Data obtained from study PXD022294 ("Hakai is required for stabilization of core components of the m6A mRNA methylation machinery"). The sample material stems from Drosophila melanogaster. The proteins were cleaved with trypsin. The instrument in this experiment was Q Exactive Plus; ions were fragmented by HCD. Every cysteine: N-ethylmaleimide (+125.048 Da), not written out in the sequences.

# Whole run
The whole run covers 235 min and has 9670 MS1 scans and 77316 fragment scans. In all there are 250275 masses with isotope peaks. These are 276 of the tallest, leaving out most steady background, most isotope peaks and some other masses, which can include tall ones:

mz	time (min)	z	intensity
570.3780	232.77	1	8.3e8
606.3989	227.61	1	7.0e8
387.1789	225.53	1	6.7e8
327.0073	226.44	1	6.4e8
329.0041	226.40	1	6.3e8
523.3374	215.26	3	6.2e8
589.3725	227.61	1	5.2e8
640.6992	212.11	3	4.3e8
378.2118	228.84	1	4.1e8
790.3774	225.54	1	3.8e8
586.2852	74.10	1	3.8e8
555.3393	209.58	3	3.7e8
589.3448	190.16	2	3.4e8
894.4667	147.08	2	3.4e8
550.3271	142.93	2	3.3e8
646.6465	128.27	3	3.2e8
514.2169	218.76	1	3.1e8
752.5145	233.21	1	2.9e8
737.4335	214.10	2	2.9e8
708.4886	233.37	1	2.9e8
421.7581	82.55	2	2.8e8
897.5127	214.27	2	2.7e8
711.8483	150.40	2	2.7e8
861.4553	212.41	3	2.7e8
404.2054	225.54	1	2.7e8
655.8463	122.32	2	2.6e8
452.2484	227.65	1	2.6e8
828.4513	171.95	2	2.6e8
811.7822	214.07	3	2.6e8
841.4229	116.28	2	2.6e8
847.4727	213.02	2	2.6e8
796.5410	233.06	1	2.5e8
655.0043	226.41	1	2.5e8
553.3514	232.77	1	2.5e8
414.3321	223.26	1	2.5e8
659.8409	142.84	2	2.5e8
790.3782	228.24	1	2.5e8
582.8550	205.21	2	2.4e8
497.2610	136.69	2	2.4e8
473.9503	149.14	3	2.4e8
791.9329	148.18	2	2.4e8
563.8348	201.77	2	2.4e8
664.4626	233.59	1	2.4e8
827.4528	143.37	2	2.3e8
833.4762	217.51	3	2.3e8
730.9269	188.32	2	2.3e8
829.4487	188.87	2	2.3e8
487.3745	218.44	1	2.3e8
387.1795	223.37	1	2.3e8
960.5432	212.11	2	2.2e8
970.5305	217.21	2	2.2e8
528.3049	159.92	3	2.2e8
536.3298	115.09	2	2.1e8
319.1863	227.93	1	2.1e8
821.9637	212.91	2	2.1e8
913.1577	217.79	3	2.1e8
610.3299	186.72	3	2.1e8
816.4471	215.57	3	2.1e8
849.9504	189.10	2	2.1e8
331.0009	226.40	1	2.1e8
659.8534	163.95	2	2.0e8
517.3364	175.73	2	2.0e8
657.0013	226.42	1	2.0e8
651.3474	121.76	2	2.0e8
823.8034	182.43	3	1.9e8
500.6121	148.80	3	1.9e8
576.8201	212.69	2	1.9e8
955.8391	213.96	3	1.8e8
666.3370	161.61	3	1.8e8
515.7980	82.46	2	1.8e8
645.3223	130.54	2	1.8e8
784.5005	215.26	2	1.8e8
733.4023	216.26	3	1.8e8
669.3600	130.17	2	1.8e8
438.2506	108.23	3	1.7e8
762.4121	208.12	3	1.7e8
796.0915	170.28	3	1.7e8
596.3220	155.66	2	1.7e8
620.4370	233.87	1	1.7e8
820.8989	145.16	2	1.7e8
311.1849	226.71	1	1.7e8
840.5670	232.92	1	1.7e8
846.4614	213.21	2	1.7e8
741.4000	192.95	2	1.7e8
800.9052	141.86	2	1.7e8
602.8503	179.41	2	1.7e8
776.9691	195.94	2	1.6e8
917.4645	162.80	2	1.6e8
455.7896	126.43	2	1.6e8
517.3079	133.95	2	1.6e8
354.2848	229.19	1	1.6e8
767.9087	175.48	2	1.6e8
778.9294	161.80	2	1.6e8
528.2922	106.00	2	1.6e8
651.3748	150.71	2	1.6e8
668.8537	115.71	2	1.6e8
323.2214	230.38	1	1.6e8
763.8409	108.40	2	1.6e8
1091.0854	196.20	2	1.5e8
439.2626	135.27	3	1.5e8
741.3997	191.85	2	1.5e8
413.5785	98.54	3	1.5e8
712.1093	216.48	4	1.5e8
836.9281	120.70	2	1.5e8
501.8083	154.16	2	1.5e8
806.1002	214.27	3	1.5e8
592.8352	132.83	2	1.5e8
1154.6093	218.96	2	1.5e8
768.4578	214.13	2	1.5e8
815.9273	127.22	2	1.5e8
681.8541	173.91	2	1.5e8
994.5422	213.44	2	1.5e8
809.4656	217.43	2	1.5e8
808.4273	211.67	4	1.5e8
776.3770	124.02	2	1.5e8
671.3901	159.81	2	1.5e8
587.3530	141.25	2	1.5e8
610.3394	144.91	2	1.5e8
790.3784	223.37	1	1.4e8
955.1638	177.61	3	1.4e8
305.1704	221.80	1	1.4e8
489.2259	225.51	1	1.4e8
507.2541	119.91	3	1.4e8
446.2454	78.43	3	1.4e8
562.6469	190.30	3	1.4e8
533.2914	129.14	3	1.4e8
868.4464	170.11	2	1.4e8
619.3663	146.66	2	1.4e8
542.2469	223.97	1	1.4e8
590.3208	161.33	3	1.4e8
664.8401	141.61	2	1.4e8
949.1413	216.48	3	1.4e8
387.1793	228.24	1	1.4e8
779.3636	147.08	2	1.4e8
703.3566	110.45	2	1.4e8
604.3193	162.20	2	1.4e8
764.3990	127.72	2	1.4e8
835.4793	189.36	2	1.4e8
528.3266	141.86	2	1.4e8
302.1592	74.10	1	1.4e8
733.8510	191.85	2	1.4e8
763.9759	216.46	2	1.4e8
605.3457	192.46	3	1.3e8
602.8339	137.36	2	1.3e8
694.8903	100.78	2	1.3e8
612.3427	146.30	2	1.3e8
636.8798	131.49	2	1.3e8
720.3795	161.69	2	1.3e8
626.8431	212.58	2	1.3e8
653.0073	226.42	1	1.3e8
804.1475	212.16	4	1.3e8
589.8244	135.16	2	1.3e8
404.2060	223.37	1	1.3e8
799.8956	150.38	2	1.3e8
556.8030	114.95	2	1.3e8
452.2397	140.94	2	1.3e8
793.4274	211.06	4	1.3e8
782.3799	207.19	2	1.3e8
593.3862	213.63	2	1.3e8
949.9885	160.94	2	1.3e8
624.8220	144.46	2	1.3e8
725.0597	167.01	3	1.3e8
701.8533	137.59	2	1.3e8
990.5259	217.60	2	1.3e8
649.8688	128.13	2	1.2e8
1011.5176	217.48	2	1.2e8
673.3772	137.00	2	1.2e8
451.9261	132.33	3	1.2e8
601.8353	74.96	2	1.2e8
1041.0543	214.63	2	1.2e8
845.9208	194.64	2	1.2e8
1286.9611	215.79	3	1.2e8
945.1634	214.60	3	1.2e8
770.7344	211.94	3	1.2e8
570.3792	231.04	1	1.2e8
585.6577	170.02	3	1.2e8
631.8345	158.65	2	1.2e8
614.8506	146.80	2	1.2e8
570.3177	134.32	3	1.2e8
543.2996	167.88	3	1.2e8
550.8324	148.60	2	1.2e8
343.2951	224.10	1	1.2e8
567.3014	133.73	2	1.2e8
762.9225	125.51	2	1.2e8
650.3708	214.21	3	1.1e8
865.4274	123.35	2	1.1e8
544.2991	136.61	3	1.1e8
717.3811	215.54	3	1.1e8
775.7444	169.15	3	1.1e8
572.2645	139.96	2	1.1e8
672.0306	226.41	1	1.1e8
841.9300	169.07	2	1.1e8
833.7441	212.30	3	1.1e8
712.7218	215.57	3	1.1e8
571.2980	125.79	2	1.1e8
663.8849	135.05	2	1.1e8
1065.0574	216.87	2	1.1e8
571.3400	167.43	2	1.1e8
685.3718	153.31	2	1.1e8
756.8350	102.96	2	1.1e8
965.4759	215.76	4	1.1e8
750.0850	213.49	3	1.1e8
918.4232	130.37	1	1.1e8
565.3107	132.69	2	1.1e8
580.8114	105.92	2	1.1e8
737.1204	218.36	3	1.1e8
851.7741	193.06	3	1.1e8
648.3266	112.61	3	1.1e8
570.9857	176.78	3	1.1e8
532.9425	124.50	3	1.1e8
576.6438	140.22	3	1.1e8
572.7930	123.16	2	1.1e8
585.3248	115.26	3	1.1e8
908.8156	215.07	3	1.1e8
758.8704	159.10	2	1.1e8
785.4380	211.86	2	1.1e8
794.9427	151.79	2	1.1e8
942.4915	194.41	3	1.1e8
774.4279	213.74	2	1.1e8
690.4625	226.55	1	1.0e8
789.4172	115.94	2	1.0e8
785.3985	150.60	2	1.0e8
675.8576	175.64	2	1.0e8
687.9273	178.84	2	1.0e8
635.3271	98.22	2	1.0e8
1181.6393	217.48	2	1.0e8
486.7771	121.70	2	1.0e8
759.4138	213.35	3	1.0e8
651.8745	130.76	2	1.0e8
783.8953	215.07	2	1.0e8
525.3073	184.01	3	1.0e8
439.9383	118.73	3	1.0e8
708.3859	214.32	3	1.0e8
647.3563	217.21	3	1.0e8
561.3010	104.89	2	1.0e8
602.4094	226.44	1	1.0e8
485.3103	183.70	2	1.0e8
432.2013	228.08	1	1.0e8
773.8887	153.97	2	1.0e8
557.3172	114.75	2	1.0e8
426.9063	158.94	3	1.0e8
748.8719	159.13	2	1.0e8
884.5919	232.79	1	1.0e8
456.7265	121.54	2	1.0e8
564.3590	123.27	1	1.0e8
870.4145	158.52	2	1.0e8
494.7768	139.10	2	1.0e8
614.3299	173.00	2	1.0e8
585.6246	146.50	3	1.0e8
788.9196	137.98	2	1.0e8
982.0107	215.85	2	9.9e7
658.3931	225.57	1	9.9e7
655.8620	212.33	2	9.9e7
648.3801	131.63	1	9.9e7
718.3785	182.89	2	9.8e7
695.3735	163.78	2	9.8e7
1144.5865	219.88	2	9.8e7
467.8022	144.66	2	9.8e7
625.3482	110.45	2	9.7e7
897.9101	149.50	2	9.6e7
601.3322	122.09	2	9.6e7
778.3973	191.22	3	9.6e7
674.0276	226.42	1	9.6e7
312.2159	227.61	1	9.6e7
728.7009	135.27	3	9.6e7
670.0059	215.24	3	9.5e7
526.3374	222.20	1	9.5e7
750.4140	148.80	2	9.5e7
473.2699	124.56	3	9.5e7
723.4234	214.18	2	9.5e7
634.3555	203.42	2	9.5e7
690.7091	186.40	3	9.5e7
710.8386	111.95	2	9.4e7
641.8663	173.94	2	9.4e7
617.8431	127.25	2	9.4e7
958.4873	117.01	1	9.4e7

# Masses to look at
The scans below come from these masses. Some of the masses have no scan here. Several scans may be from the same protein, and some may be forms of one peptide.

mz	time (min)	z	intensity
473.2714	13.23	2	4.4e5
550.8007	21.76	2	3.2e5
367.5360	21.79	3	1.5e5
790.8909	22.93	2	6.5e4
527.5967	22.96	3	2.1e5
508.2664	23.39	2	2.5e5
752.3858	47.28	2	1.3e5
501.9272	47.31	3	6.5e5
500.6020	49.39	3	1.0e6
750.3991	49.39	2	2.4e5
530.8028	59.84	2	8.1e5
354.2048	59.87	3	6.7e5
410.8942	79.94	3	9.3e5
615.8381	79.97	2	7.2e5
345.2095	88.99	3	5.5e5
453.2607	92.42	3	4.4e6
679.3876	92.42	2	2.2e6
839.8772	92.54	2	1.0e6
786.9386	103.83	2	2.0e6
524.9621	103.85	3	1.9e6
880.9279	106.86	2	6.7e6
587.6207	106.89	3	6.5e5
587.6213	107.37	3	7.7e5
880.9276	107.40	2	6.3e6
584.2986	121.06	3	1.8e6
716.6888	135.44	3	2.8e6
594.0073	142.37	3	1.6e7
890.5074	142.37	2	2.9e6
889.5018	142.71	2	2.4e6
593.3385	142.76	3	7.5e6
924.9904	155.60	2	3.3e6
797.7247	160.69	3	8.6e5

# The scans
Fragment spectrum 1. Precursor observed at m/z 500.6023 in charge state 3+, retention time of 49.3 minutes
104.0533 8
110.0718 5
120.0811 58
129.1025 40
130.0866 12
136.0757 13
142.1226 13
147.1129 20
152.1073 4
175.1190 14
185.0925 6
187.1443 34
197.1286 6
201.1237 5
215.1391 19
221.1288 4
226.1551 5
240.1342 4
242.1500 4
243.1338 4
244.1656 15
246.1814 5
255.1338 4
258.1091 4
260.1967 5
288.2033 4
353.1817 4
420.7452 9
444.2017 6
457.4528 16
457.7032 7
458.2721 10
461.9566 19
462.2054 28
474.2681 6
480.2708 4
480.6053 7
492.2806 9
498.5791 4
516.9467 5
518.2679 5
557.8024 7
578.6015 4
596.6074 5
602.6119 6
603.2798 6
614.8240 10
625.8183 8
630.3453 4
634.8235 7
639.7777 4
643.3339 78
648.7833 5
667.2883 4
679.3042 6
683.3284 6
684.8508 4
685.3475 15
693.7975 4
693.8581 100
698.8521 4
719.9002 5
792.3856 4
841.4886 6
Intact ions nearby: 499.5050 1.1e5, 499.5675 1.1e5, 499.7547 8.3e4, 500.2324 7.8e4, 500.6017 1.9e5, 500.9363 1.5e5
Match: ITGNNNNLRENIK (secure, 98%)
Source protein: Structural maintenance of chromosomes protein (glu, Q9V3A7)
Ions assigned: 129.1025 = y1-H2O | 130.0866 = y1-NH3 | 147.1129 = y1 | 187.1443 = a2 | 197.1286 = b2-H2O | 215.1391 = b2 | 244.1656 = a3 | 260.1967 = y2 | 557.8024 = y9(2+) | 614.8240 = y10(2+) | 634.8235 = y11-NH3(2+) | 643.3339 = y11(2+) | 684.8508 = y12-H2O(2+) | 685.3475 = y12-NH3(2+) | 693.8581 = y12(2+)

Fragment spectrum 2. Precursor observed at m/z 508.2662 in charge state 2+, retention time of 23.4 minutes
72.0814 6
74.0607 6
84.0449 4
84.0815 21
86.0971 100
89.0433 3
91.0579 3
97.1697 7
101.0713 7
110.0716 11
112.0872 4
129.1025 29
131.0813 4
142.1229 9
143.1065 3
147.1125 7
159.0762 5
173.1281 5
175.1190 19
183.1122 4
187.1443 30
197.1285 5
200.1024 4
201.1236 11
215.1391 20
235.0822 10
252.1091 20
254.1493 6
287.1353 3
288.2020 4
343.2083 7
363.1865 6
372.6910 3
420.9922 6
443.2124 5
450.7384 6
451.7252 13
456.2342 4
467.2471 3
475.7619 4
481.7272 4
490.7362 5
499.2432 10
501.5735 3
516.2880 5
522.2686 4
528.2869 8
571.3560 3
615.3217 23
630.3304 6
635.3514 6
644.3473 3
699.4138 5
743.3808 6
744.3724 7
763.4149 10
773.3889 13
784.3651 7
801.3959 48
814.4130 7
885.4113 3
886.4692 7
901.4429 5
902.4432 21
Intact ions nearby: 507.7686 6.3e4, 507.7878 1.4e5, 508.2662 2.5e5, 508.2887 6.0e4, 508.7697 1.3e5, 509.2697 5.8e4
Against scan 1, the neutral mass is about 484.27 Da lighter. Recurring here: that scan's b2. Shifted by that mass, divided by the ion's charge: scan 1's y10(2+) to 372.6910 (y6(2+) here), y12(2+) to 451.7252 (y8(2+) here).
Match: ITGNNNNLR (secure, 99%)
Source protein: Structural maintenance of chromosomes protein (glu, Q9V3A7)
Ions assigned: 74.0607 = T immonium | 86.0971 = L/I immonium | 112.0872 = R-NH3 immonium | 131.0813 = int. TG-CO | 159.0762 = int. TG | 175.1190 = y1 | 187.1443 = a2 | 197.1285 = b2-H2O | 215.1391 = b2 | 254.1493 = b3-H2O | 288.2020 = y2 | 372.6910 = y6(2+) | 443.2124 = y8-NH3(2+) | 451.7252 = y8(2+) | 516.2880 = y4 | 630.3304 = y5 | 744.3724 = y6 | 784.3651 = y7-NH3 | 801.3959 = y7 | 885.4113 = y8-NH3 | 902.4432 = y8

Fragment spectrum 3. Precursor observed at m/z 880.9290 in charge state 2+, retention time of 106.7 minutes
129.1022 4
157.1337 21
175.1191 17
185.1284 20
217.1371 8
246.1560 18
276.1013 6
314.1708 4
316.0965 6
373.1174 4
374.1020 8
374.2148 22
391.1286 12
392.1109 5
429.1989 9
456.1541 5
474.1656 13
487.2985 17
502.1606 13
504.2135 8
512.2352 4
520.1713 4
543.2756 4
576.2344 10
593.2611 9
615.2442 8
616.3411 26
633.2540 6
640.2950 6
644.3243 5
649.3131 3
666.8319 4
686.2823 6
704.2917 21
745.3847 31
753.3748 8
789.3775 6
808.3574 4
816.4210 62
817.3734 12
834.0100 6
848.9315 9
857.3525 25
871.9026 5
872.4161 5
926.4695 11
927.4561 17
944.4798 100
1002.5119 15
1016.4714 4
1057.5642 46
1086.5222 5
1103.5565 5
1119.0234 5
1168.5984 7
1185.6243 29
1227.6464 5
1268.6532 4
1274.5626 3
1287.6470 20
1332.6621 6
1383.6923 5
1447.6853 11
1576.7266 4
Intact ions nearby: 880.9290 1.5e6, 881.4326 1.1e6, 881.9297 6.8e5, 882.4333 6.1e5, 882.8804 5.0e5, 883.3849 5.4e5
Match: ALEDM(+15.99)QIQAEELQAR (secure, 99%)
Source protein: Structural maintenance of chromosomes protein (glu, Q9V3A7)
Ions assigned: 157.1337 = a2 | 175.1191 = y1 | 185.1284 = b2 | 246.1560 = y2 | 276.1013 = int. M(+15.99)Q | 314.1708 = b3 | 374.1020 = int. EDM(+15.99)-H2O | 374.2148 = y3 | 391.1286 = int. DM(+15.99)Q | 392.1109 = int. EDM(+15.99) | 429.1989 = b4 | 487.2985 = y4 | 504.2135 = int. DM(+15.99)QI | 512.2352 = b5-CH4SO | 520.1713 = int. EDM(+15.99)Q | 576.2344 = b5 | 616.3411 = y5 | 640.2950 = b6-CH4SO | 666.8319 = y11(2+) | 686.2823 = b6-H2O | 704.2917 = b6 | 745.3847 = y6 | 753.3748 = b7-CH4SO | 789.3775 = a7 | 816.4210 = y7 | 817.3734 = b7 | 848.9315 = precursor-CH4SO(2+) | 872.4161 = precursor-NH3(2+) | 926.4695 = y8-H2O | 927.4561 = y8-NH3 | 944.4798 = y8 | 1016.4714 = b9 | 1057.5642 = y9 | 1168.5984 = y10-NH3 | 1185.6243 = y10 | 1268.6532 = y11-CH4SO | 1274.5626 = b11 | 1332.6621 = y11 | 1383.6923 = y12-CH4SO | 1447.6853 = y12 | 1576.7266 = y13

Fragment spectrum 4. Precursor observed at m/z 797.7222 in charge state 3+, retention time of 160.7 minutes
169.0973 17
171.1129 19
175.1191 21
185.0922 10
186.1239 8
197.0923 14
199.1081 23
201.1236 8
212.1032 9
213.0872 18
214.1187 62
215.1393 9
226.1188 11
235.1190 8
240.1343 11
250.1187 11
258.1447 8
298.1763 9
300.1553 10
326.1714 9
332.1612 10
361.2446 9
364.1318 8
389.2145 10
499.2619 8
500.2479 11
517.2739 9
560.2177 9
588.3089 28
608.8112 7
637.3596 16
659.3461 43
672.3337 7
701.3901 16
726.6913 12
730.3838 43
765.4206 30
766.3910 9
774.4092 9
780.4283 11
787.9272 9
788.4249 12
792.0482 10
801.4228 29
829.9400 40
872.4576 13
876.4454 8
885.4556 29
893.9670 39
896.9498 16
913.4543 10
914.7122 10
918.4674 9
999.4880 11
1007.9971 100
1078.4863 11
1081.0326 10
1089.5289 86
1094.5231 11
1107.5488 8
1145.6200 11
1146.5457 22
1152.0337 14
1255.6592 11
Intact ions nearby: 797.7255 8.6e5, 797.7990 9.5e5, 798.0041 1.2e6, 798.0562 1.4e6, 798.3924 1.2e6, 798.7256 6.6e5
Match: VNYCQEQQGSLEREIQTLK (secure, 98%)
Source protein: Structural maintenance of chromosomes protein (glu, Q9V3A7)
Ions assigned: 186.1239 = a2 | 197.0923 = b2-NH3 | 201.1236 = int. SL | 214.1187 = b2 | 215.1393 = int. TL | 240.1343 = int. GSL-H2O | 258.1447 = int. GSL | 361.2446 = y3 | 637.3596 = y11(2+) | 672.3337 = y16(3+) | 701.3901 = y12(2+) | 726.6913 = y17(3+) | 765.4206 = y13(2+) | 792.0482 = precursor-NH3(3+) | 829.9400 = y14(2+) | 885.4556 = y15-NH3(2+) | 893.9670 = y15(2+) | 999.4880 = y16-NH3(2+) | 1007.9971 = y16(2+) | 1089.5289 = y17(2+) | 1146.5457 = y18(2+)

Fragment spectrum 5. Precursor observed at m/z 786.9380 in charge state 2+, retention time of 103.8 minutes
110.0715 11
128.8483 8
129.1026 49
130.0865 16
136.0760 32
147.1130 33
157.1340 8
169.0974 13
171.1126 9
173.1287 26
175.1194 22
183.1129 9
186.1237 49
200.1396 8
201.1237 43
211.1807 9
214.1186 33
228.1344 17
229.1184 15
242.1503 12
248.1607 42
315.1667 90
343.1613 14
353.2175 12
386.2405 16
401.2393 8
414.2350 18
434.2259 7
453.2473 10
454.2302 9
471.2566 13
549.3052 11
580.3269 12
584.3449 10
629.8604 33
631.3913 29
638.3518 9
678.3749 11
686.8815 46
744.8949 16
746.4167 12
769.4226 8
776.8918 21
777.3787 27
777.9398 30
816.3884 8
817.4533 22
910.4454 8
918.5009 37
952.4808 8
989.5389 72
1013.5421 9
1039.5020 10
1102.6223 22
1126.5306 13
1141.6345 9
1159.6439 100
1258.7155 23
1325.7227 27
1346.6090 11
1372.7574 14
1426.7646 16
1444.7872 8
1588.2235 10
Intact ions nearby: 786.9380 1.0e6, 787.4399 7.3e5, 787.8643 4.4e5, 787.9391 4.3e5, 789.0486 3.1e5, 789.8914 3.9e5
Match: SLNVGLATADRNITK (secure, 99%)
Source protein: Structural maintenance of chromosomes protein (glu, Q9V3A7)
Ions assigned: 129.1026 = y1-H2O | 130.0865 = y1-NH3 | 147.1130 = y1 | 171.1126 = int. GL | 173.1287 = a2 | 183.1129 = b2-H2O | 186.1237 = int. NV-CO | 200.1396 = int. LN-CO | 201.1237 = b2 | 214.1186 = int. NV | 228.1344 = int. LN | 242.1503 = int. GLA | 248.1607 = y2 | 315.1667 = b3 | 386.2405 = a4 | 414.2350 = b4 | 453.2473 = b5-H2O | 454.2302 = b5-NH3 | 471.2566 = b5 | 580.3269 = y11(2+) | 584.3449 = b6 | 629.8604 = y12(2+) | 631.3913 = y5 | 638.3518 = b7-NH3 | 678.3749 = y13-NH3(2+) | 686.8815 = y13(2+) | 746.4167 = y6 | 777.9398 = precursor-H2O(2+) | 817.4533 = y7 | 918.5009 = y8 | 989.5389 = y9 | 1102.6223 = y10 | 1141.6345 = y11-H2O | 1159.6439 = y11 | 1258.7155 = y12 | 1325.7227 = b13 | 1372.7574 = y13 | 1426.7646 = b14

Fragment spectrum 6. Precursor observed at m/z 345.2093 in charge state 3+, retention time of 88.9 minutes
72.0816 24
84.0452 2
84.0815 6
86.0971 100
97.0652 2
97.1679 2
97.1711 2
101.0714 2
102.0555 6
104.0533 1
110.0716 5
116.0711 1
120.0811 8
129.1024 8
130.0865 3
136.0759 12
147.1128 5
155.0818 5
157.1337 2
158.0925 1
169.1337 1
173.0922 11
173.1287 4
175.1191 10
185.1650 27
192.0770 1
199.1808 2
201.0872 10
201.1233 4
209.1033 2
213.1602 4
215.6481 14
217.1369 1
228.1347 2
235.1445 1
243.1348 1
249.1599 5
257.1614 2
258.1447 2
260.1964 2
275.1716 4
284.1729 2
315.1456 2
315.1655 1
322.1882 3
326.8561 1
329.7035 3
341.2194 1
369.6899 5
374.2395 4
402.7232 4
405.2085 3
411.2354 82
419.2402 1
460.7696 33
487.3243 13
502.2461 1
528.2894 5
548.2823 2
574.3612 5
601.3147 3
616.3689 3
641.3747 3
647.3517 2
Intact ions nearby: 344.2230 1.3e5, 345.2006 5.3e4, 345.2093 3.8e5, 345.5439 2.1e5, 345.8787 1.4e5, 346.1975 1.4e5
Match: LVYLDRVR (probable, 85%)
Source protein: Structural maintenance of chromosomes protein (glu, Q9V3A7)
Ions assigned: 72.0816 = V immonium | 86.0971 = L/I immonium | 136.0759 = Y immonium | 158.0925 = y1-NH3 | 175.1191 = y1 | 185.1650 = a2 | 213.1602 = b2 | 215.6481 = y3(2+) | 257.1614 = y2-NH3 | 329.7035 = y5(2+) | 402.7232 = y6-NH3(2+) | 411.2354 = y6(2+) | 460.7696 = y7(2+) | 528.2894 = y4-NH3 | 548.2823 = int. YLDR | 641.3747 = y5-NH3

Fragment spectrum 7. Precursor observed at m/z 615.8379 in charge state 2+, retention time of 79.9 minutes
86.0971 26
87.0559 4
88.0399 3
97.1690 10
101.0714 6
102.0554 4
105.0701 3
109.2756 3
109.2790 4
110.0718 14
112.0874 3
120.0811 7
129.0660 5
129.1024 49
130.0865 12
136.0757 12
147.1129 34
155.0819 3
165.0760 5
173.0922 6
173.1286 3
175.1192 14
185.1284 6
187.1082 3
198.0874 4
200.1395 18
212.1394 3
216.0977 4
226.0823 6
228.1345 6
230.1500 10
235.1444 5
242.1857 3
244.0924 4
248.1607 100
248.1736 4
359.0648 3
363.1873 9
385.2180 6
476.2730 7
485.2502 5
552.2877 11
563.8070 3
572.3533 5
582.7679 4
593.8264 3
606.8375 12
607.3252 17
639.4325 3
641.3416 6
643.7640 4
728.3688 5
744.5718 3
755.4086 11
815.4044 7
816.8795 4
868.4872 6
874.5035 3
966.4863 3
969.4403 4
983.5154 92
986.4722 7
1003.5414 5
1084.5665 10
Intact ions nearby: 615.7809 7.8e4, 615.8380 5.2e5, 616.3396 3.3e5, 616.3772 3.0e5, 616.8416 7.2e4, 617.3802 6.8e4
Match: NIERIEIDTK (secure, 99%)
Source protein: Structural maintenance of chromosomes protein (glu, Q9V3A7)
Ions assigned: 86.0971 = L/I immonium | 87.0559 = a1 | 88.0399 = D immonium | 102.0554 = E immonium | 112.0874 = R-NH3 immonium | 129.1024 = y1-H2O | 130.0865 = y1-NH3 | 147.1129 = y1 | 200.1395 = a2 | 228.1345 = b2 | 230.1500 = y2-H2O | 248.1607 = y2 | 363.1873 = y3 | 476.2730 = y4 | 606.8375 = precursor-H2O(2+) | 607.3252 = precursor-NH3(2+) | 755.4086 = b6 | 868.4872 = b7 | 874.5035 = y7 | 966.4863 = b8-NH3 | 983.5154 = b8 | 1003.5414 = y8 | 1084.5665 = b9

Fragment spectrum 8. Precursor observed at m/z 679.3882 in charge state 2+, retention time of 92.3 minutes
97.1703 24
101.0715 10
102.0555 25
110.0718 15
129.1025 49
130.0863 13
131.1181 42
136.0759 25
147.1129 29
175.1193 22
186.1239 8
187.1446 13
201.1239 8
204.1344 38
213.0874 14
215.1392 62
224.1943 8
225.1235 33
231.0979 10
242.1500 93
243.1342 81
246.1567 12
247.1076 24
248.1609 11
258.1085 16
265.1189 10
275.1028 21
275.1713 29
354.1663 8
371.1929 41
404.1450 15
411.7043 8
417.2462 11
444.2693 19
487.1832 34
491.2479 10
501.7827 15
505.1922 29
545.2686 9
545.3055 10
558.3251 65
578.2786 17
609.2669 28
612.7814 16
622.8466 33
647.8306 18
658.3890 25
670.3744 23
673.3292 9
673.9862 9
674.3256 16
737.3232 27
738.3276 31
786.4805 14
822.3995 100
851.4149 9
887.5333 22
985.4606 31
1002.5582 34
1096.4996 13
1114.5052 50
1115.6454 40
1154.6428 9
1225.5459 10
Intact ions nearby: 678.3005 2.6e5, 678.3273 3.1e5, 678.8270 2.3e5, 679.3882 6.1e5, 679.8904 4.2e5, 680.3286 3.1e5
Match: IEIDTKLQAAAGK (secure, 99%)
Source protein: Structural maintenance of chromosomes protein (glu, Q9V3A7)
Ions assigned: 101.0715 = Q immonium | 102.0555 = E immonium | 129.1025 = y1-H2O | 130.0863 = y1-NH3 | 147.1129 = y1 | 186.1239 = y2-H2O | 204.1344 = y2 | 215.1392 = a2 | 225.1235 = b2-H2O | 243.1342 = b2 | 275.1713 = y3 | 417.2462 = y5 | 444.2693 = y9(2+) | 501.7827 = y10(2+) | 545.3055 = y6 | 558.3251 = y11(2+) | 622.8466 = y12(2+) | 658.3890 = y7 | 786.4805 = y8 | 887.5333 = y9 | 1002.5582 = y10 | 1115.6454 = y11 | 1154.6428 = b11

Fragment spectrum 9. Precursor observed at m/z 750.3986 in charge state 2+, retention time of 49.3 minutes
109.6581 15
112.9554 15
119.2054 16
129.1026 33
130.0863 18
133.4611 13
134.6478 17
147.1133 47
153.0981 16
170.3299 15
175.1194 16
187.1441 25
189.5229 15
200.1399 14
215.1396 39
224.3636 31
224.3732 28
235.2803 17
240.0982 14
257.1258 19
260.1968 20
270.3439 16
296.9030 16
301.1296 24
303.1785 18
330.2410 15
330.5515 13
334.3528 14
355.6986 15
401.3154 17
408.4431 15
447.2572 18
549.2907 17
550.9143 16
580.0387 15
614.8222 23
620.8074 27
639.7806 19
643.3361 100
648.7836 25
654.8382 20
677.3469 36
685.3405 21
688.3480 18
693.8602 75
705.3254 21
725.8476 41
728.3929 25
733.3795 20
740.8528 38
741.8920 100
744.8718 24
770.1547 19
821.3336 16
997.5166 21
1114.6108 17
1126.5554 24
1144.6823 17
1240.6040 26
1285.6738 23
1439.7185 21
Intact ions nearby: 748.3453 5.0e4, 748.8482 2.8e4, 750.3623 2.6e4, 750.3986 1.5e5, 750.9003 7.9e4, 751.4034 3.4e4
Same neutral mass as scan 1, at another charge and at about the same time. Shared peaks include that scan's b2, y1, y2, y10(2+), y11(2+) and y12(2+).
Match: ITGNNNNLRENIK (probable, 95%)
Source protein: Structural maintenance of chromosomes protein (glu, Q9V3A7)
Ions assigned: 129.1026 = y1-H2O | 130.0863 = y1-NH3 | 147.1133 = y1 | 187.1441 = a2 | 215.1396 = b2 | 260.1968 = y2 | 549.2907 = y9-NH3(2+) | 614.8222 = y10(2+) | 620.8074 = b11(2+) | 643.3361 = y11(2+) | 677.3469 = b12(2+) | 685.3405 = y12-NH3(2+) | 693.8602 = y12(2+) | 741.8920 = precursor-NH3(2+) | 997.5166 = b9 | 1114.6108 = y9 | 1126.5554 = b10 | 1240.6040 = b11 | 1285.6738 = y11

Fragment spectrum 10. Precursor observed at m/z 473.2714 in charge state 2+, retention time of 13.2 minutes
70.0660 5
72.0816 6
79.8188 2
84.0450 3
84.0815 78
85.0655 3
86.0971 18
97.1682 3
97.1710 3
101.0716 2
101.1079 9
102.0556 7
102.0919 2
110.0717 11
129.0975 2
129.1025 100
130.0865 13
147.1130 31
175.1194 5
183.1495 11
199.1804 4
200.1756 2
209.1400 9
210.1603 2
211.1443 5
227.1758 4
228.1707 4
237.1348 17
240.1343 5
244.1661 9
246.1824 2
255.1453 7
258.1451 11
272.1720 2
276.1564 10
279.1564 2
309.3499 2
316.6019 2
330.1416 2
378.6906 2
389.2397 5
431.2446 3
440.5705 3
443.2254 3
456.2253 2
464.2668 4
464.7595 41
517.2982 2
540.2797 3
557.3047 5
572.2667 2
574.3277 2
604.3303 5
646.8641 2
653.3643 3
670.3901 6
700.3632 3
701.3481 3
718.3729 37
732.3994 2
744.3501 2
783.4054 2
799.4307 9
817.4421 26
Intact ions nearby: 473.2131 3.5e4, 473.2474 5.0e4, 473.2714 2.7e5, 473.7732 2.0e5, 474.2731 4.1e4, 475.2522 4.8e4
Match: KVNSQIEK (secure, 99%)
Source protein: Structural maintenance of chromosomes protein (glu, Q9V3A7)
Ions assigned: 72.0816 = V immonium | 84.0450 = E-H2O immonium | 84.0815 = K-NH3 immonium | 86.0971 = L/I immonium | 101.0716 = Q immonium | 101.1079 = a1 | 102.0556 = E immonium | 129.1025 = y1-H2O | 130.0865 = y1-NH3 | 147.1130 = y1 | 200.1756 = a2 | 210.1603 = b2-H2O | 211.1443 = b2-NH3 | 228.1707 = b2 | 258.1451 = y2-H2O | 276.1564 = y2 | 279.1564 = b5(2+) | 330.1416 = int. NSQ | 389.2397 = y3 | 443.2254 = int. NSQI | 464.2668 = precursor-H2O(2+) | 464.7595 = precursor-NH3(2+) | 517.2982 = y4 | 540.2797 = b5-NH3 | 557.3047 = b5 | 604.3303 = y5 | 653.3643 = b6-NH3 | 670.3901 = b6 | 700.3632 = y6-H2O | 701.3481 = y6-NH3 | 718.3729 = y6 | 799.4307 = b7 | 817.4421 = y7

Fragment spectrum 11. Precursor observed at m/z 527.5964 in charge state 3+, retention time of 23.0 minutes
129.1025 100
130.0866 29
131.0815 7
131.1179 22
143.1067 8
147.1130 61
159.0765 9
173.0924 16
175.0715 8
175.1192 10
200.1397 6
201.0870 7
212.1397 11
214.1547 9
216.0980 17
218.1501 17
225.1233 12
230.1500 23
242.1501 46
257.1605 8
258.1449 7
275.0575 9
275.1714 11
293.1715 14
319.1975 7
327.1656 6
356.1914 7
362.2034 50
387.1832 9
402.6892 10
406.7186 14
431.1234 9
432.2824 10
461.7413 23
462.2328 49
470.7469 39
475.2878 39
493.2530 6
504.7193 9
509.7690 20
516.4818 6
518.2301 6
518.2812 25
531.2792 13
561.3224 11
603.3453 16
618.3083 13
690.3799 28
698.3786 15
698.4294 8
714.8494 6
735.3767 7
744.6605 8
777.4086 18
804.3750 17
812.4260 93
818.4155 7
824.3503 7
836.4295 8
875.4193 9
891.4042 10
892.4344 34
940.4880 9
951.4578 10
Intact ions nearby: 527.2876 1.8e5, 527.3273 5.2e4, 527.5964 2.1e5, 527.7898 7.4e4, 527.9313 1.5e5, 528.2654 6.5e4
Match: TKTAESADSSQISQK (secure, 99%)
Source protein: Structural maintenance of chromosomes protein (glu, Q9V3A7)
Ions assigned: 129.1025 = y1-H2O | 130.0866 = y1-NH3 | 147.1130 = y1 | 173.0924 = y3-NH3(2+) | 212.1397 = b2-H2O | 230.1500 = b2 | 257.1605 = y2-H2O | 258.1449 = y2-NH3 | 275.1714 = y2 | 293.1715 = y5-H2O(2+) | 362.2034 = y3 | 402.6892 = b8(2+) | 475.2878 = y4 | 531.2792 = b5 | 603.3453 = y5 | 618.3083 = b6 | 690.3799 = y6 | 777.4086 = y7 | 804.3750 = b8 | 875.4193 = y8-NH3 | 891.4042 = b9 | 892.4344 = y8

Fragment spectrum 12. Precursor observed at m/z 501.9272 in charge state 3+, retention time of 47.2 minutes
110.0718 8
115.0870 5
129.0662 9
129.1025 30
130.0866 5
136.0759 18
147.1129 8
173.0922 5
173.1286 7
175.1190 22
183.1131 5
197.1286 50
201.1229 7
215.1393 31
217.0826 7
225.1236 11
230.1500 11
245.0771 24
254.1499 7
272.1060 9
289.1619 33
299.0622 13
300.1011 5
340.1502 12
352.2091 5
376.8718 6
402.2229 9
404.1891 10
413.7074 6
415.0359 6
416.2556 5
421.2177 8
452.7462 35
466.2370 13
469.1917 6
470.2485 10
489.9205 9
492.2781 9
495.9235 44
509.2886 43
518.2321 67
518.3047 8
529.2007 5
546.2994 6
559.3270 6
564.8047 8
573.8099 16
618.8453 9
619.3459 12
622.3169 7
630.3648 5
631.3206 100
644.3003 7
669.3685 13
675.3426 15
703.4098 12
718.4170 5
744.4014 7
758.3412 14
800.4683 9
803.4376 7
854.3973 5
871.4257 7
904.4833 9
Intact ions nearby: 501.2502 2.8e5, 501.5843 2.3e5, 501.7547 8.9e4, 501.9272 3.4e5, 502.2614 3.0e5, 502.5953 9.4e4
Match: EIDEITKEENKR (secure, 99%)
Source protein: Structural maintenance of chromosomes protein (glu, Q9V3A7)
Ions assigned: 175.1190 = y1 | 215.1393 = a2 | 217.0826 = int. DE-CO | 225.1236 = b2-H2O | 230.1500 = int. TK | 245.0771 = int. DE | 340.1502 = b3-H2O | 402.2229 = y6(2+) | 421.2177 = y10(3+) | 452.7462 = y7(2+) | 469.1917 = b4-H2O | 495.9235 = precursor-H2O(3+) | 509.2886 = y8(2+) | 546.2994 = y4 | 564.8047 = y9-H2O(2+) | 573.8099 = y9(2+) | 622.3169 = y10-H2O(2+) | 631.3206 = y10(2+) | 675.3426 = y5 | 803.4376 = y6 | 904.4833 = y7

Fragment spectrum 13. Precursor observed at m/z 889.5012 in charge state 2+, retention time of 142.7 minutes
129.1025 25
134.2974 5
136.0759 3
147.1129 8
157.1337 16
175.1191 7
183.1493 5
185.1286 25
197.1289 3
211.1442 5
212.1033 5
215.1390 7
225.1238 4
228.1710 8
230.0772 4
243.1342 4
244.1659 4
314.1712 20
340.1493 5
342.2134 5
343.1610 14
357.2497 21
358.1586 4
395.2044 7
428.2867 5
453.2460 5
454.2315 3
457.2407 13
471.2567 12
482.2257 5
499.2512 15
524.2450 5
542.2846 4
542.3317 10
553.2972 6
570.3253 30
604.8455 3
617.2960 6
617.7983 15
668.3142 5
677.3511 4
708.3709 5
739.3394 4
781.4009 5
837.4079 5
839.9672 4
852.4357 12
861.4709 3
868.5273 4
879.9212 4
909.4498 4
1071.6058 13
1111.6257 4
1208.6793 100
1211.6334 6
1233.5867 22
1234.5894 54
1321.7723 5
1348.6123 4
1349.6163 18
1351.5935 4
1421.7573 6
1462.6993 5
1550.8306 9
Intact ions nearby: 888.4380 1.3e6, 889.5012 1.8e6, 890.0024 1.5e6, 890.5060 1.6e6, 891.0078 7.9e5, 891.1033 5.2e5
Match: VKNDIPGWQAQLAPLK (secure, 99%)
Source protein: Structural maintenance of chromosomes protein (glu, Q9V3A7)
Ions assigned: 129.1025 = y1-H2O | 147.1129 = y1 | 211.1442 = b2-NH3 | 228.1710 = b2 | 342.2134 = b3 | 343.1610 = int. NDI | 357.2497 = y3 | 428.2867 = y4 | 457.2407 = b4 | 471.2567 = int. KNDI | 542.3317 = a5 | 553.2972 = b5-NH3 | 570.3253 = b5 | 604.8455 = y11(2+) | 668.3142 = int. PGWQAQ | 839.9672 = y15(2+) | 868.5273 = y8 | 1111.6257 = y10 | 1208.6793 = y11 | 1321.7723 = y12 | 1421.7573 = b13 | 1550.8306 = y14
Probable co-eluting peptide: ALELDPNNAEAIEGYR, 2+, precursor 887.93. Ions: 175.1191 = y1 | 185.1286 = b2 | 314.1712 = b3 | 395.2044 = y3 | 524.2450 = y4 | 542.2846 = b5 | 708.3709 = y6 | 837.4079 = y7 | 1233.5867 = y11 | 1348.6123 = y12

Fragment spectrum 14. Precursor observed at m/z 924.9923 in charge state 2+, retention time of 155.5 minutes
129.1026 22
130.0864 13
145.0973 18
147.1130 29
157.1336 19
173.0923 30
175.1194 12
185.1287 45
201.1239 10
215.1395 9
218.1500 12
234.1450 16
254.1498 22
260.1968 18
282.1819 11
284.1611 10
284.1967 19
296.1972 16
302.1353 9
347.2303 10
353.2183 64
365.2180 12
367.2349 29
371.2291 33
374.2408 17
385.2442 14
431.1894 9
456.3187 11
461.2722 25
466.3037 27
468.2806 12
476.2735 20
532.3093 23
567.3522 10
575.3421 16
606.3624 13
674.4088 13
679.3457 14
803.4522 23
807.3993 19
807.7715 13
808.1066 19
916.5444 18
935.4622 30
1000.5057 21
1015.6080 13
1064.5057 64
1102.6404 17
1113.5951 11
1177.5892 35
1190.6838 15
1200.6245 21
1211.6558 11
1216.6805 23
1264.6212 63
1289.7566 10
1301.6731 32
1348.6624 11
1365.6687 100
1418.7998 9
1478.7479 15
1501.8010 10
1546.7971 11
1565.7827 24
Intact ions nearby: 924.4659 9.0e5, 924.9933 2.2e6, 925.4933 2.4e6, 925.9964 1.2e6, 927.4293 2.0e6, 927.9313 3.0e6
Match: LAVSITSLEQQM(+15.99)ASNLK (secure, 99%)
Source protein: Structural maintenance of chromosomes protein (glu, Q9V3A7)
Ions assigned: 129.1026 = y1-H2O | 130.0864 = y1-NH3 | 147.1130 = y1 | 157.1336 = a2 | 185.1287 = b2 | 201.1239 = int. SI | 215.1395 = int. IT | 260.1968 = y2 | 284.1967 = b3 | 353.2183 = b4-H2O | 371.2291 = b4 | 374.2408 = y3 | 461.2722 = y4 | 466.3037 = b5-H2O | 532.3093 = y5 | 567.3522 = b6-H2O | 679.3457 = y6 | 807.3993 = y7 | 935.4622 = y8 | 1000.5057 = y9-CH4SO | 1064.5057 = y9 | 1113.5951 = y10-CH4SO | 1177.5892 = y10 | 1200.6245 = y11-CH4SO | 1264.6212 = y11 | 1301.6731 = y12-CH4SO | 1365.6687 = y12 | 1478.7479 = y13 | 1565.7827 = y14
Probable co-eluting peptide: TAESNENSVIEVVELSK, 2+, precursor 924.47. Ions: 173.0923 = b2 | 234.1450 = y2 | 302.1353 = b3 | 347.2303 = y3 | 476.2735 = y4 | 575.3421 = y5 | 674.4088 = y6 | 803.4522 = y7 | 1015.6080 = y9 | 1102.6404 = y10 | 1216.6805 = y11 | 1546.7971 = y14

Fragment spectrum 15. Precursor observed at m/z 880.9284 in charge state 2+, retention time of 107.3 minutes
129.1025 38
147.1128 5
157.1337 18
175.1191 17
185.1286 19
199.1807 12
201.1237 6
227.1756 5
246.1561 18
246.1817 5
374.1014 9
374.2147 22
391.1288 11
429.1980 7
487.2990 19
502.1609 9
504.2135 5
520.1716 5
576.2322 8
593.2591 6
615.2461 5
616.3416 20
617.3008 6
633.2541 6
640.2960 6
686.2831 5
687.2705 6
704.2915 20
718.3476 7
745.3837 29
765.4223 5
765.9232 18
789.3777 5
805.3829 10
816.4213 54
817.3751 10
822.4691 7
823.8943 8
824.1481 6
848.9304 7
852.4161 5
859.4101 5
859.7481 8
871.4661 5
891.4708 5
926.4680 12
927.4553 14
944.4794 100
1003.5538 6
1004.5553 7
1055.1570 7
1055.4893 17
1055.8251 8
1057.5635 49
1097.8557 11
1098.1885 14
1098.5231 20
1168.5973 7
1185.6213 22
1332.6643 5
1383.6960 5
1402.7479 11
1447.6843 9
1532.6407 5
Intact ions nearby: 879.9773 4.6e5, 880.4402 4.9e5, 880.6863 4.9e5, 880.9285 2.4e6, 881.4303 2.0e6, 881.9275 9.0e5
The same precursor as scan 3. Shared peaks include scan 3's y5, y6, y7, y8, y9, y10, y11 and y12.
Match: ALEDM(+15.99)QIQAEELQAR (secure, 99%)
Source protein: Structural maintenance of chromosomes protein (glu, Q9V3A7)
Ions assigned: 157.1337 = a2 | 175.1191 = y1 | 185.1286 = b2 | 246.1561 = y2 | 374.2147 = y3 | 391.1288 = int. DM(+15.99)Q | 429.1980 = b4 | 487.2990 = y4 | 504.2135 = int. DM(+15.99)QI | 520.1716 = int. EDM(+15.99)Q | 576.2322 = b5 | 616.3416 = y5 | 640.2960 = b6-CH4SO | 686.2831 = b6-H2O | 687.2705 = b6-NH3 | 704.2915 = b6 | 745.3837 = y6 | 789.3777 = a7 | 816.4213 = y7 | 817.3751 = b7 | 848.9304 = precursor-CH4SO(2+) | 926.4680 = y8-H2O | 927.4553 = y8-NH3 | 944.4794 = y8 | 1057.5635 = y9 | 1168.5973 = y10-NH3 | 1185.6213 = y10 | 1332.6643 = y11 | 1447.6843 = y12

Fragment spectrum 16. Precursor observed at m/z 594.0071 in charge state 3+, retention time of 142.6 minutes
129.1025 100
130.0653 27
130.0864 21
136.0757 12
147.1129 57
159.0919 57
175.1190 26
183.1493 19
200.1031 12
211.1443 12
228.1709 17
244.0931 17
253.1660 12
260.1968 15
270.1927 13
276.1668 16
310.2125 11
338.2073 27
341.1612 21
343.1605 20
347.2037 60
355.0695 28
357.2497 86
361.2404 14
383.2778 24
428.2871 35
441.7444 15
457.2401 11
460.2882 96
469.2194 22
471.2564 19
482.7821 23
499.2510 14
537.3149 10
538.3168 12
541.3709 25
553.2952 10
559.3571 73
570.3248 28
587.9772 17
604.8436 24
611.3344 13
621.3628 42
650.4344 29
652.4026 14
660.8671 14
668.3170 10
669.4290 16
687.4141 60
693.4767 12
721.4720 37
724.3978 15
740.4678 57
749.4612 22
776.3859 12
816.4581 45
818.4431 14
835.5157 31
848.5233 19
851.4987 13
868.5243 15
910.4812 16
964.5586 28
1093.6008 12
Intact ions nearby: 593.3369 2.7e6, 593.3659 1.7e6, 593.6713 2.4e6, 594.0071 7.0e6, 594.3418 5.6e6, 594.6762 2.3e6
Match: VKNDIPGWQAQLAPLK with an M+2 precursor (secure, 99%)
Source protein: Structural maintenance of chromosomes protein (glu, Q9V3A7)
Ions assigned: 129.1025 = y1-H2O | 130.0864 = y1-NH3 | 147.1129 = y1 | 159.0919 = W immonium | 211.1443 = b2-NH3 | 228.1709 = b2 | 260.1968 = y2 | 341.1612 = int. PGW | 343.1605 = int. NDI | 357.2497 = y3 | 428.2871 = y4 | 457.2401 = b4 | 469.2194 = int. PGWQ | 471.2564 = int. KNDI | 541.3709 = y5 | 553.2952 = b5-NH3 | 570.3248 = b5 | 604.8436 = y11(2+) | 652.4026 = y6-NH3 | 668.3170 = int. PGWQAQ | 669.4290 = y6 | 724.3978 = b7 | 740.4678 = y7 | 851.4987 = y8-NH3 | 868.5243 = y8 | 910.4812 = b8

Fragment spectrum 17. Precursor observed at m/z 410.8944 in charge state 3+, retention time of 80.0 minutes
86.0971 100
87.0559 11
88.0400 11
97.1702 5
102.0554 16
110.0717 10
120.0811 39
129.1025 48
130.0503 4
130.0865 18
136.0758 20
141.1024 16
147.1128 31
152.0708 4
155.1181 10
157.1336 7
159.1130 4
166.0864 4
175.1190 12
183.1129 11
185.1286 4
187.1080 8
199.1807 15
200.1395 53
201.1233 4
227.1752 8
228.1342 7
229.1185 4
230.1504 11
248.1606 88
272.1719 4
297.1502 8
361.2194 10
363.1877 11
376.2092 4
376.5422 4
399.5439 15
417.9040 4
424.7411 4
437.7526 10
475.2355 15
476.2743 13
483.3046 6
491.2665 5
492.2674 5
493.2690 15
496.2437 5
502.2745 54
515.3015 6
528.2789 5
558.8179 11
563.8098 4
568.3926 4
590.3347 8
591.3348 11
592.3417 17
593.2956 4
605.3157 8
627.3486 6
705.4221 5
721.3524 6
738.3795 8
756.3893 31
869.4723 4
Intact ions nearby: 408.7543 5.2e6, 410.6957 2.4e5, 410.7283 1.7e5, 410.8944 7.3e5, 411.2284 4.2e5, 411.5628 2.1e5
Same neutral mass as scan 7, in a different charge state and at about the same time. Recurring here: that scan's b2, y1, y2, y3 and y4.
Match: NIERIEIDTK (secure, 99%)
Source protein: Structural maintenance of chromosomes protein (glu, Q9V3A7)
Ions assigned: 86.0971 = L/I immonium | 87.0559 = a1 | 88.0400 = D immonium | 102.0554 = E immonium | 129.1025 = y1-H2O | 130.0865 = y1-NH3 | 147.1128 = y1 | 200.1395 = a2 | 201.1233 = int. ID-CO | 228.1342 = b2 | 229.1185 = int. ID | 230.1504 = y2-H2O | 248.1606 = y2 | 363.1877 = y3 | 437.7526 = y7(2+) | 476.2743 = y4 | 493.2690 = y8-H2O(2+) | 502.2745 = y8(2+) | 528.2789 = int. ERIE | 558.8179 = y9(2+) | 605.3157 = y5 | 738.3795 = b6-NH3

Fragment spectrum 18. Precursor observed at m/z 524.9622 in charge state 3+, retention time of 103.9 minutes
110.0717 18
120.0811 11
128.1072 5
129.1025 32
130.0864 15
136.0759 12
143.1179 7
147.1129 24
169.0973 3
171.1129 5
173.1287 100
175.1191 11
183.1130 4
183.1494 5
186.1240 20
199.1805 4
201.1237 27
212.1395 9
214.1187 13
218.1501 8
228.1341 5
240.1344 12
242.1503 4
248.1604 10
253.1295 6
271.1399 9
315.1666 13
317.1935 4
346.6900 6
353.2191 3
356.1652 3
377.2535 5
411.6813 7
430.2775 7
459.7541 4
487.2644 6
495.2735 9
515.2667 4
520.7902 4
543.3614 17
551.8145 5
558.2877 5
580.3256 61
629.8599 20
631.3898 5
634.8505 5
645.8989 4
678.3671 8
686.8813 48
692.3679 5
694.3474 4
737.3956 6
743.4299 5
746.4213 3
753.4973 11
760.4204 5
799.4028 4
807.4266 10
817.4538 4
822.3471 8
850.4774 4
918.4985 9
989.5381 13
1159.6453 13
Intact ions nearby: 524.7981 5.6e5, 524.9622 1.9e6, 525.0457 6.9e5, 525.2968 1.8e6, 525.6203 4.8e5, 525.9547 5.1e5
Same neutral mass as scan 5, in a different charge state and at about the same time. Recurring here: scan 5's y6, y7, y8, y9, y11, y11(2+), y12(2+) and y13(2+).
Match: SLNVGLATADRNITK (secure, 99%)
Source protein: Structural maintenance of chromosomes protein (glu, Q9V3A7)
Ions assigned: 129.1025 = y1-H2O | 130.0864 = y1-NH3 | 143.1179 = int. GL-CO | 147.1129 = y1 | 171.1129 = int. GL | 173.1287 = a2 | 183.1130 = b2-H2O | 186.1240 = int. NV-CO | 201.1237 = b2 | 214.1187 = int. NV | 228.1341 = int. LN | 242.1503 = int. GLA | 248.1604 = y2 | 271.1399 = int. NVG | 315.1666 = b3 | 459.7541 = y8(2+) | 495.2735 = y9(2+) | 551.8145 = y10(2+) | 580.3256 = y11(2+) | 629.8599 = y12(2+) | 631.3898 = y5 | 678.3671 = y13-NH3(2+) | 686.8813 = y13(2+) | 743.4299 = y14(2+) | 746.4213 = y6 | 817.4538 = y7 | 918.4985 = y8 | 989.5381 = y9 | 1159.6453 = y11

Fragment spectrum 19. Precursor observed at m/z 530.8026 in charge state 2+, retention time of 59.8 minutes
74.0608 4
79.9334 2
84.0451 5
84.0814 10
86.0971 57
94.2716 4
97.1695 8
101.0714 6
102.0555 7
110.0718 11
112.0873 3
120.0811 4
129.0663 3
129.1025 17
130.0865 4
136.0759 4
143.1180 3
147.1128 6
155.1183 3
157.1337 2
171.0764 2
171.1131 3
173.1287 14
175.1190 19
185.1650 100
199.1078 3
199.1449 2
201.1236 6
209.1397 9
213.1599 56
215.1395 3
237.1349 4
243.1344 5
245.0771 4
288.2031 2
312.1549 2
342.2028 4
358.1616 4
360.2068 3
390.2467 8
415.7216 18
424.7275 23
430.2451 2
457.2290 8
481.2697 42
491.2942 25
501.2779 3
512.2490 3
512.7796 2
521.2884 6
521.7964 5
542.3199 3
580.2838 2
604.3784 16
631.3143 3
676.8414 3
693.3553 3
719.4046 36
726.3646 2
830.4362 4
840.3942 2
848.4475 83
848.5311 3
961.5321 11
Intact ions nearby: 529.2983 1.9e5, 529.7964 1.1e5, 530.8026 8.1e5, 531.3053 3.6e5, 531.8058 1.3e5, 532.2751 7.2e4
Match: VLEDITSKR (secure, 99%)
Source protein: Structural maintenance of chromosomes protein (glu, Q9V3A7)
Ions assigned: 74.0608 = T immonium | 84.0451 = E-H2O immonium | 84.0814 = K-NH3 immonium | 86.0971 = L/I immonium | 102.0555 = E immonium | 112.0873 = R-NH3 immonium | 175.1190 = y1 | 185.1650 = a2 | 213.1599 = b2 | 215.1395 = int. IT | 243.1344 = int. LE | 245.0771 = int. ED | 342.2028 = b3 | 358.1616 = int. LED | 360.2068 = y6(2+) | 390.2467 = y3 | 415.7216 = y7-H2O(2+) | 424.7275 = y7(2+) | 457.2290 = b4 | 481.2697 = y8(2+) | 491.2942 = y4 | 521.7964 = precursor-H2O(2+) | 604.3784 = y5 | 719.4046 = y6 | 830.4362 = y7-H2O | 848.4475 = y7 | 961.5321 = y8

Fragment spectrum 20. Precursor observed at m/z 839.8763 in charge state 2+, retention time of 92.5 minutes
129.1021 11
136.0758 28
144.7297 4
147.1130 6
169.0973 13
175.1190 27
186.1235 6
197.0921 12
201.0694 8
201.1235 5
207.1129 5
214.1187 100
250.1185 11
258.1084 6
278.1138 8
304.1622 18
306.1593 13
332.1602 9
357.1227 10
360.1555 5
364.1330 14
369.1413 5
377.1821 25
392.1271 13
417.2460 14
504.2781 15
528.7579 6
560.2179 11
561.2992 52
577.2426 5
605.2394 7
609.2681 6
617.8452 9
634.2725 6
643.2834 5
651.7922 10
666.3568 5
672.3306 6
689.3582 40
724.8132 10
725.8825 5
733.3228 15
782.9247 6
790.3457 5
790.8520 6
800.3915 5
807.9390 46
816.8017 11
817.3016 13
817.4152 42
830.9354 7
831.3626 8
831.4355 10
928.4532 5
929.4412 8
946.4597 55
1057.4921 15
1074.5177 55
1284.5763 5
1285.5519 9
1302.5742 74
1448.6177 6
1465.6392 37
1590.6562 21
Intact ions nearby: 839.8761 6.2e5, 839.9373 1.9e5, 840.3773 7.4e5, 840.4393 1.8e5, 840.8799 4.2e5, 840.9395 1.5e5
Compared with scan 4, the neutral mass is about 712.41 Da lighter. Recurring here: scan 4's b2. Moved by the same mass, divided by the ion's charge: scan 4's y16(2+) to 651.7922 (y10(2+) here), y17(2+) to 733.3228 (y11(2+) here), y18(2+) to 790.3457 (y12(2+) here).
Match: VNYCQEQQGSLER (secure, 99%)
Source protein: Structural maintenance of chromosomes protein (glu, Q9V3A7)
Ions assigned: 136.0758 = Y immonium | 175.1190 = y1 | 186.1235 = a2 | 197.0921 = b2-NH3 | 201.1235 = int. SL | 214.1187 = b2 | 250.1185 = int. NY-CO | 258.1084 = int. QE | 278.1138 = int. NY | 304.1622 = y2 | 357.1227 = int. CQ | 360.1555 = b3-NH3 | 364.1330 = int. YC-CO | 377.1821 = b3 | 392.1271 = int. YC | 417.2460 = y3 | 504.2781 = y4 | 528.7579 = y9-H2O(2+) | 561.2992 = y5 | 577.2426 = a4 | 605.2394 = b4 | 643.2834 = y10-NH3(2+) | 651.7922 = y10(2+) | 672.3306 = y6-NH3 | 689.3582 = y6 | 724.8132 = y11-NH3(2+) | 733.3228 = y11(2+) | 790.3457 = y12(2+) | 790.8520 = y12(2+)+i | 800.3915 = y7-NH3 | 817.4152 = y7 | 831.3626 = precursor-NH3(2+) | 928.4532 = y8-H2O | 929.4412 = y8-NH3 | 946.4597 = y8 | 1057.4921 = y9-NH3 | 1074.5177 = y9 | 1284.5763 = y10-H2O | 1285.5519 = y10-NH3 | 1302.5742 = y10 | 1448.6177 = y11-NH3 | 1465.6392 = y11

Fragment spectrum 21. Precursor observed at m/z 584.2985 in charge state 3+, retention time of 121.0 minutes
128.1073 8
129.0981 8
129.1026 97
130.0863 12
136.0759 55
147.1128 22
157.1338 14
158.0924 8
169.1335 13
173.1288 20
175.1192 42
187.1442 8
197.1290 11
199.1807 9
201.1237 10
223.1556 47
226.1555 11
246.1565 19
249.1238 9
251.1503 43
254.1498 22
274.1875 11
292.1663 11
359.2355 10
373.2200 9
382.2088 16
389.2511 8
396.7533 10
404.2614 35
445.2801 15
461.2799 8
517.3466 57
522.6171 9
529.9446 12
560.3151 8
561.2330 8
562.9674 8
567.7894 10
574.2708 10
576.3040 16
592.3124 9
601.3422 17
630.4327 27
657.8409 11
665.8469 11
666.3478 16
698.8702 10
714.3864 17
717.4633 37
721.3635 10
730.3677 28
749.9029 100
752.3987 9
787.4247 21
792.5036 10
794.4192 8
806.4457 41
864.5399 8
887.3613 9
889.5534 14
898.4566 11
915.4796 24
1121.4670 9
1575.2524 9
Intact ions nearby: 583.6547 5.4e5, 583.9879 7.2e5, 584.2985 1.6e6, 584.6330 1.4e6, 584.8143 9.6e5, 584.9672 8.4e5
Match: YKEFM(+15.99)DGFSIITRK (secure, 99%)
Source protein: Structural maintenance of chromosomes protein (glu, Q9V3A7)
Ions assigned: 129.1026 = y1-H2O | 130.0863 = y1-NH3 | 136.0759 = Y immonium | 147.1128 = y1 | 292.1663 = b2 | 359.2355 = y6(2+) | 404.2614 = y3 | 461.2799 = y8(2+) | 517.3466 = y4 | 529.9446 = y13(3+) | 560.3151 = y10-CH4SO(2+) | 561.2330 = b9(2+) | 562.9674 = precursor-CH4SO(3+) | 592.3124 = y10(2+) | 630.4327 = y5 | 665.8469 = y11(2+) | 666.3478 = y11(2+)+i | 717.4633 = y6 | 721.3635 = y12-H2O(2+) | 730.3677 = y12(2+) | 794.4192 = y13(2+) | 864.5399 = y7 | 887.3613 = b7 | 1121.4670 = b9

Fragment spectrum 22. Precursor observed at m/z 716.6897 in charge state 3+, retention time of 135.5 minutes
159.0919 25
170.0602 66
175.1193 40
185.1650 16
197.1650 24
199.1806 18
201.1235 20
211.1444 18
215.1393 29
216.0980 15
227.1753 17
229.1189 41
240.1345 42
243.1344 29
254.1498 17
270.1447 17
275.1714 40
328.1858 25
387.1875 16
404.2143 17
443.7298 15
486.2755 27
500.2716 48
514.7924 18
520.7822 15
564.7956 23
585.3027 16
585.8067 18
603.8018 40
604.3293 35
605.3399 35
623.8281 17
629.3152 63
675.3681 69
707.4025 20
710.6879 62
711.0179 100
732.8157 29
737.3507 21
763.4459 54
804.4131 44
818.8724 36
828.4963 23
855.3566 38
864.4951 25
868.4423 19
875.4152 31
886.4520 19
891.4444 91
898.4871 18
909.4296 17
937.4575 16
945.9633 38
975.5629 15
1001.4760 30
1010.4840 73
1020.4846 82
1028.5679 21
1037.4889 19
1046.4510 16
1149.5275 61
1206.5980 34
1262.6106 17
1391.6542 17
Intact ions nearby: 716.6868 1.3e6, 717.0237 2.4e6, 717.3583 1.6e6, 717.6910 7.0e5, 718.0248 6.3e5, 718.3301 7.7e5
Match: KEELEKEIEESEASIEGAK (secure, 99%)
Source protein: Structural maintenance of chromosomes protein (glu, Q9V3A7)
Ions assigned: 201.1235 = y2-NH3 | 215.1393 = int. EL-CO | 240.1345 = b2-H2O | 243.1344 = int. EL | 275.1714 = y3 | 387.1875 = b3 | 404.2143 = y4 | 443.7298 = b7(2+) | 500.2716 = b4 | 564.7956 = b9(2+) | 604.3293 = y6 | 629.3152 = b5 | 675.3681 = y7 | 710.6879 = precursor-H2O(3+) | 711.0179 = precursor-NH3(3+) | 737.3507 = b12(2+) | 804.4131 = y8 | 868.4423 = b7-H2O | 886.4520 = b7 | 891.4444 = y9 | 937.4575 = b16(2+) | 945.9633 = y17(2+) | 1001.4760 = b18(2+) | 1010.4840 = y18(2+) | 1020.4846 = y10 | 1149.5275 = y11 | 1262.6106 = y12 | 1391.6542 = y13

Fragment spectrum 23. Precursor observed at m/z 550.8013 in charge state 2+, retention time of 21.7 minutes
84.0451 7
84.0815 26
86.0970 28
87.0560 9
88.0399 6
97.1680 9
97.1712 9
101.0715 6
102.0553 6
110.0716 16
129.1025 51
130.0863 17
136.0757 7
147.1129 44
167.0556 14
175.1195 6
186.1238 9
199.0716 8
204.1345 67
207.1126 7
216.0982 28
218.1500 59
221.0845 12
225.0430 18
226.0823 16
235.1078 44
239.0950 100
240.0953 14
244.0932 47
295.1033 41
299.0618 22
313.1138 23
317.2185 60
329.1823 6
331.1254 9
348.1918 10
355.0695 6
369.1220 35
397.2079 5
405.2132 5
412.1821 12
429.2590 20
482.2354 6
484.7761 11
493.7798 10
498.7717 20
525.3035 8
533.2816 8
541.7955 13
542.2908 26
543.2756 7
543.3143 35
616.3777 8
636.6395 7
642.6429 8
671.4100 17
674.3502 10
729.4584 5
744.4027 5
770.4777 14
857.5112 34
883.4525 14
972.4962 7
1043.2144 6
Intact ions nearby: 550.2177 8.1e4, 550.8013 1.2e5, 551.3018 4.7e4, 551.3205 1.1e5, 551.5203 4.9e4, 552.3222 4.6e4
Match: NESVKPVEAK (secure, 99%)
Source protein: Structural maintenance of chromosomes protein (glu, Q9V3A7)
Ions assigned: 84.0451 = E-H2O immonium | 84.0815 = K-NH3 immonium | 87.0560 = a1 | 102.0553 = E immonium | 129.1025 = y1-H2O | 130.0863 = y1-NH3 | 147.1129 = y1 | 216.0982 = a2 | 218.1500 = y2 | 226.0823 = b2-H2O | 244.0932 = b2 | 313.1138 = b3-H2O | 329.1823 = y3-H2O | 331.1254 = b3 | 397.2079 = int. PVEA | 412.1821 = b4-H2O | 429.2590 = y8(2+) | 484.7761 = y9-H2O(2+) | 493.7798 = y9(2+) | 525.3035 = y5-H2O | 541.7955 = precursor-H2O(2+) | 542.2908 = precursor-NH3(2+) | 543.3143 = y5 | 671.4100 = y6 | 770.4777 = y7 | 857.5112 = y8 | 883.4525 = b8

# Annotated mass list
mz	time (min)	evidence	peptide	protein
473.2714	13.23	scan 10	KVNSQIEK	glu
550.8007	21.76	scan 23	NESVKPVEAK	glu
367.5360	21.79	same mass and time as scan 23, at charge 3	NESVKPVEAK	glu
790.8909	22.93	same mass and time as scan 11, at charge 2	TKTAESADSSQISQK	glu
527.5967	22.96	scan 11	TKTAESADSSQISQK	glu
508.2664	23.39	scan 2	ITGNNNNLR	glu
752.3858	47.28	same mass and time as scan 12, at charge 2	EIDEITKEENKR	glu
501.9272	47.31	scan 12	EIDEITKEENKR	glu
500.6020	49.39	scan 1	ITGNNNNLRENIK	glu
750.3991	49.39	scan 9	ITGNNNNLRENIK	glu
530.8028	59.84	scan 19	VLEDITSKR	glu
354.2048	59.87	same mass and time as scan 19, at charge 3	VLEDITSKR	glu
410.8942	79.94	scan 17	NIERIEIDTK	glu
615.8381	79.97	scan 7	NIERIEIDTK	glu
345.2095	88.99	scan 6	LVYLDRVR	glu
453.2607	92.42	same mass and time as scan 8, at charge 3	IEIDTKLQAAAGK	glu
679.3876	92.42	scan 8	IEIDTKLQAAAGK	glu
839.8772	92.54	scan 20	VNYCQEQQGSLER	glu
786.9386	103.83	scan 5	SLNVGLATADRNITK	glu
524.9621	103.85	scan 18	SLNVGLATADRNITK	glu
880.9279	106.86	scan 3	ALEDM(+15.99)QIQAEELQAR	glu
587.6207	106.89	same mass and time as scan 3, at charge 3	ALEDM(+15.99)QIQAEELQAR	glu
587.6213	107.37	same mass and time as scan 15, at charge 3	ALEDM(+15.99)QIQAEELQAR	glu
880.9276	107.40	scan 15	ALEDM(+15.99)QIQAEELQAR	glu
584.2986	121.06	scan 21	YKEFM(+15.99)DGFSIITRK	glu
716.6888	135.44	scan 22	KEELEKEIEESEASIEGAK	glu
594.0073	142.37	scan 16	VKNDIPGWQAQLAPLK with an M+2 precursor	glu
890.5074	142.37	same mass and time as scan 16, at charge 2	VKNDIPGWQAQLAPLK with an M+2 precursor	glu
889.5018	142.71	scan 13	VKNDIPGWQAQLAPLK	glu
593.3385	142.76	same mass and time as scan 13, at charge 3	VKNDIPGWQAQLAPLK	glu
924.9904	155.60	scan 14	LAVSITSLEQQM(+15.99)ASNLK	glu
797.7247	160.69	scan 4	VNYCQEQQGSLEREIQTLK	glu

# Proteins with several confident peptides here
- Scans 1, 2, 3, 4, 5, 6, 7, 8, 9, 10, 11, 12, 13, 14, 15, 16, 17, 18, 19, 20, 21, 22 and 23: 18 peptides of Structural maintenance of chromosomes protein (glu, Q9V3A7). These scans cover residues 774-822, 835-851, 910-919, 922-929, 936-963, 983-1001, 1010-1038, 1042-1057, 1116-1132 and 1147-1160 of its 1409 residues.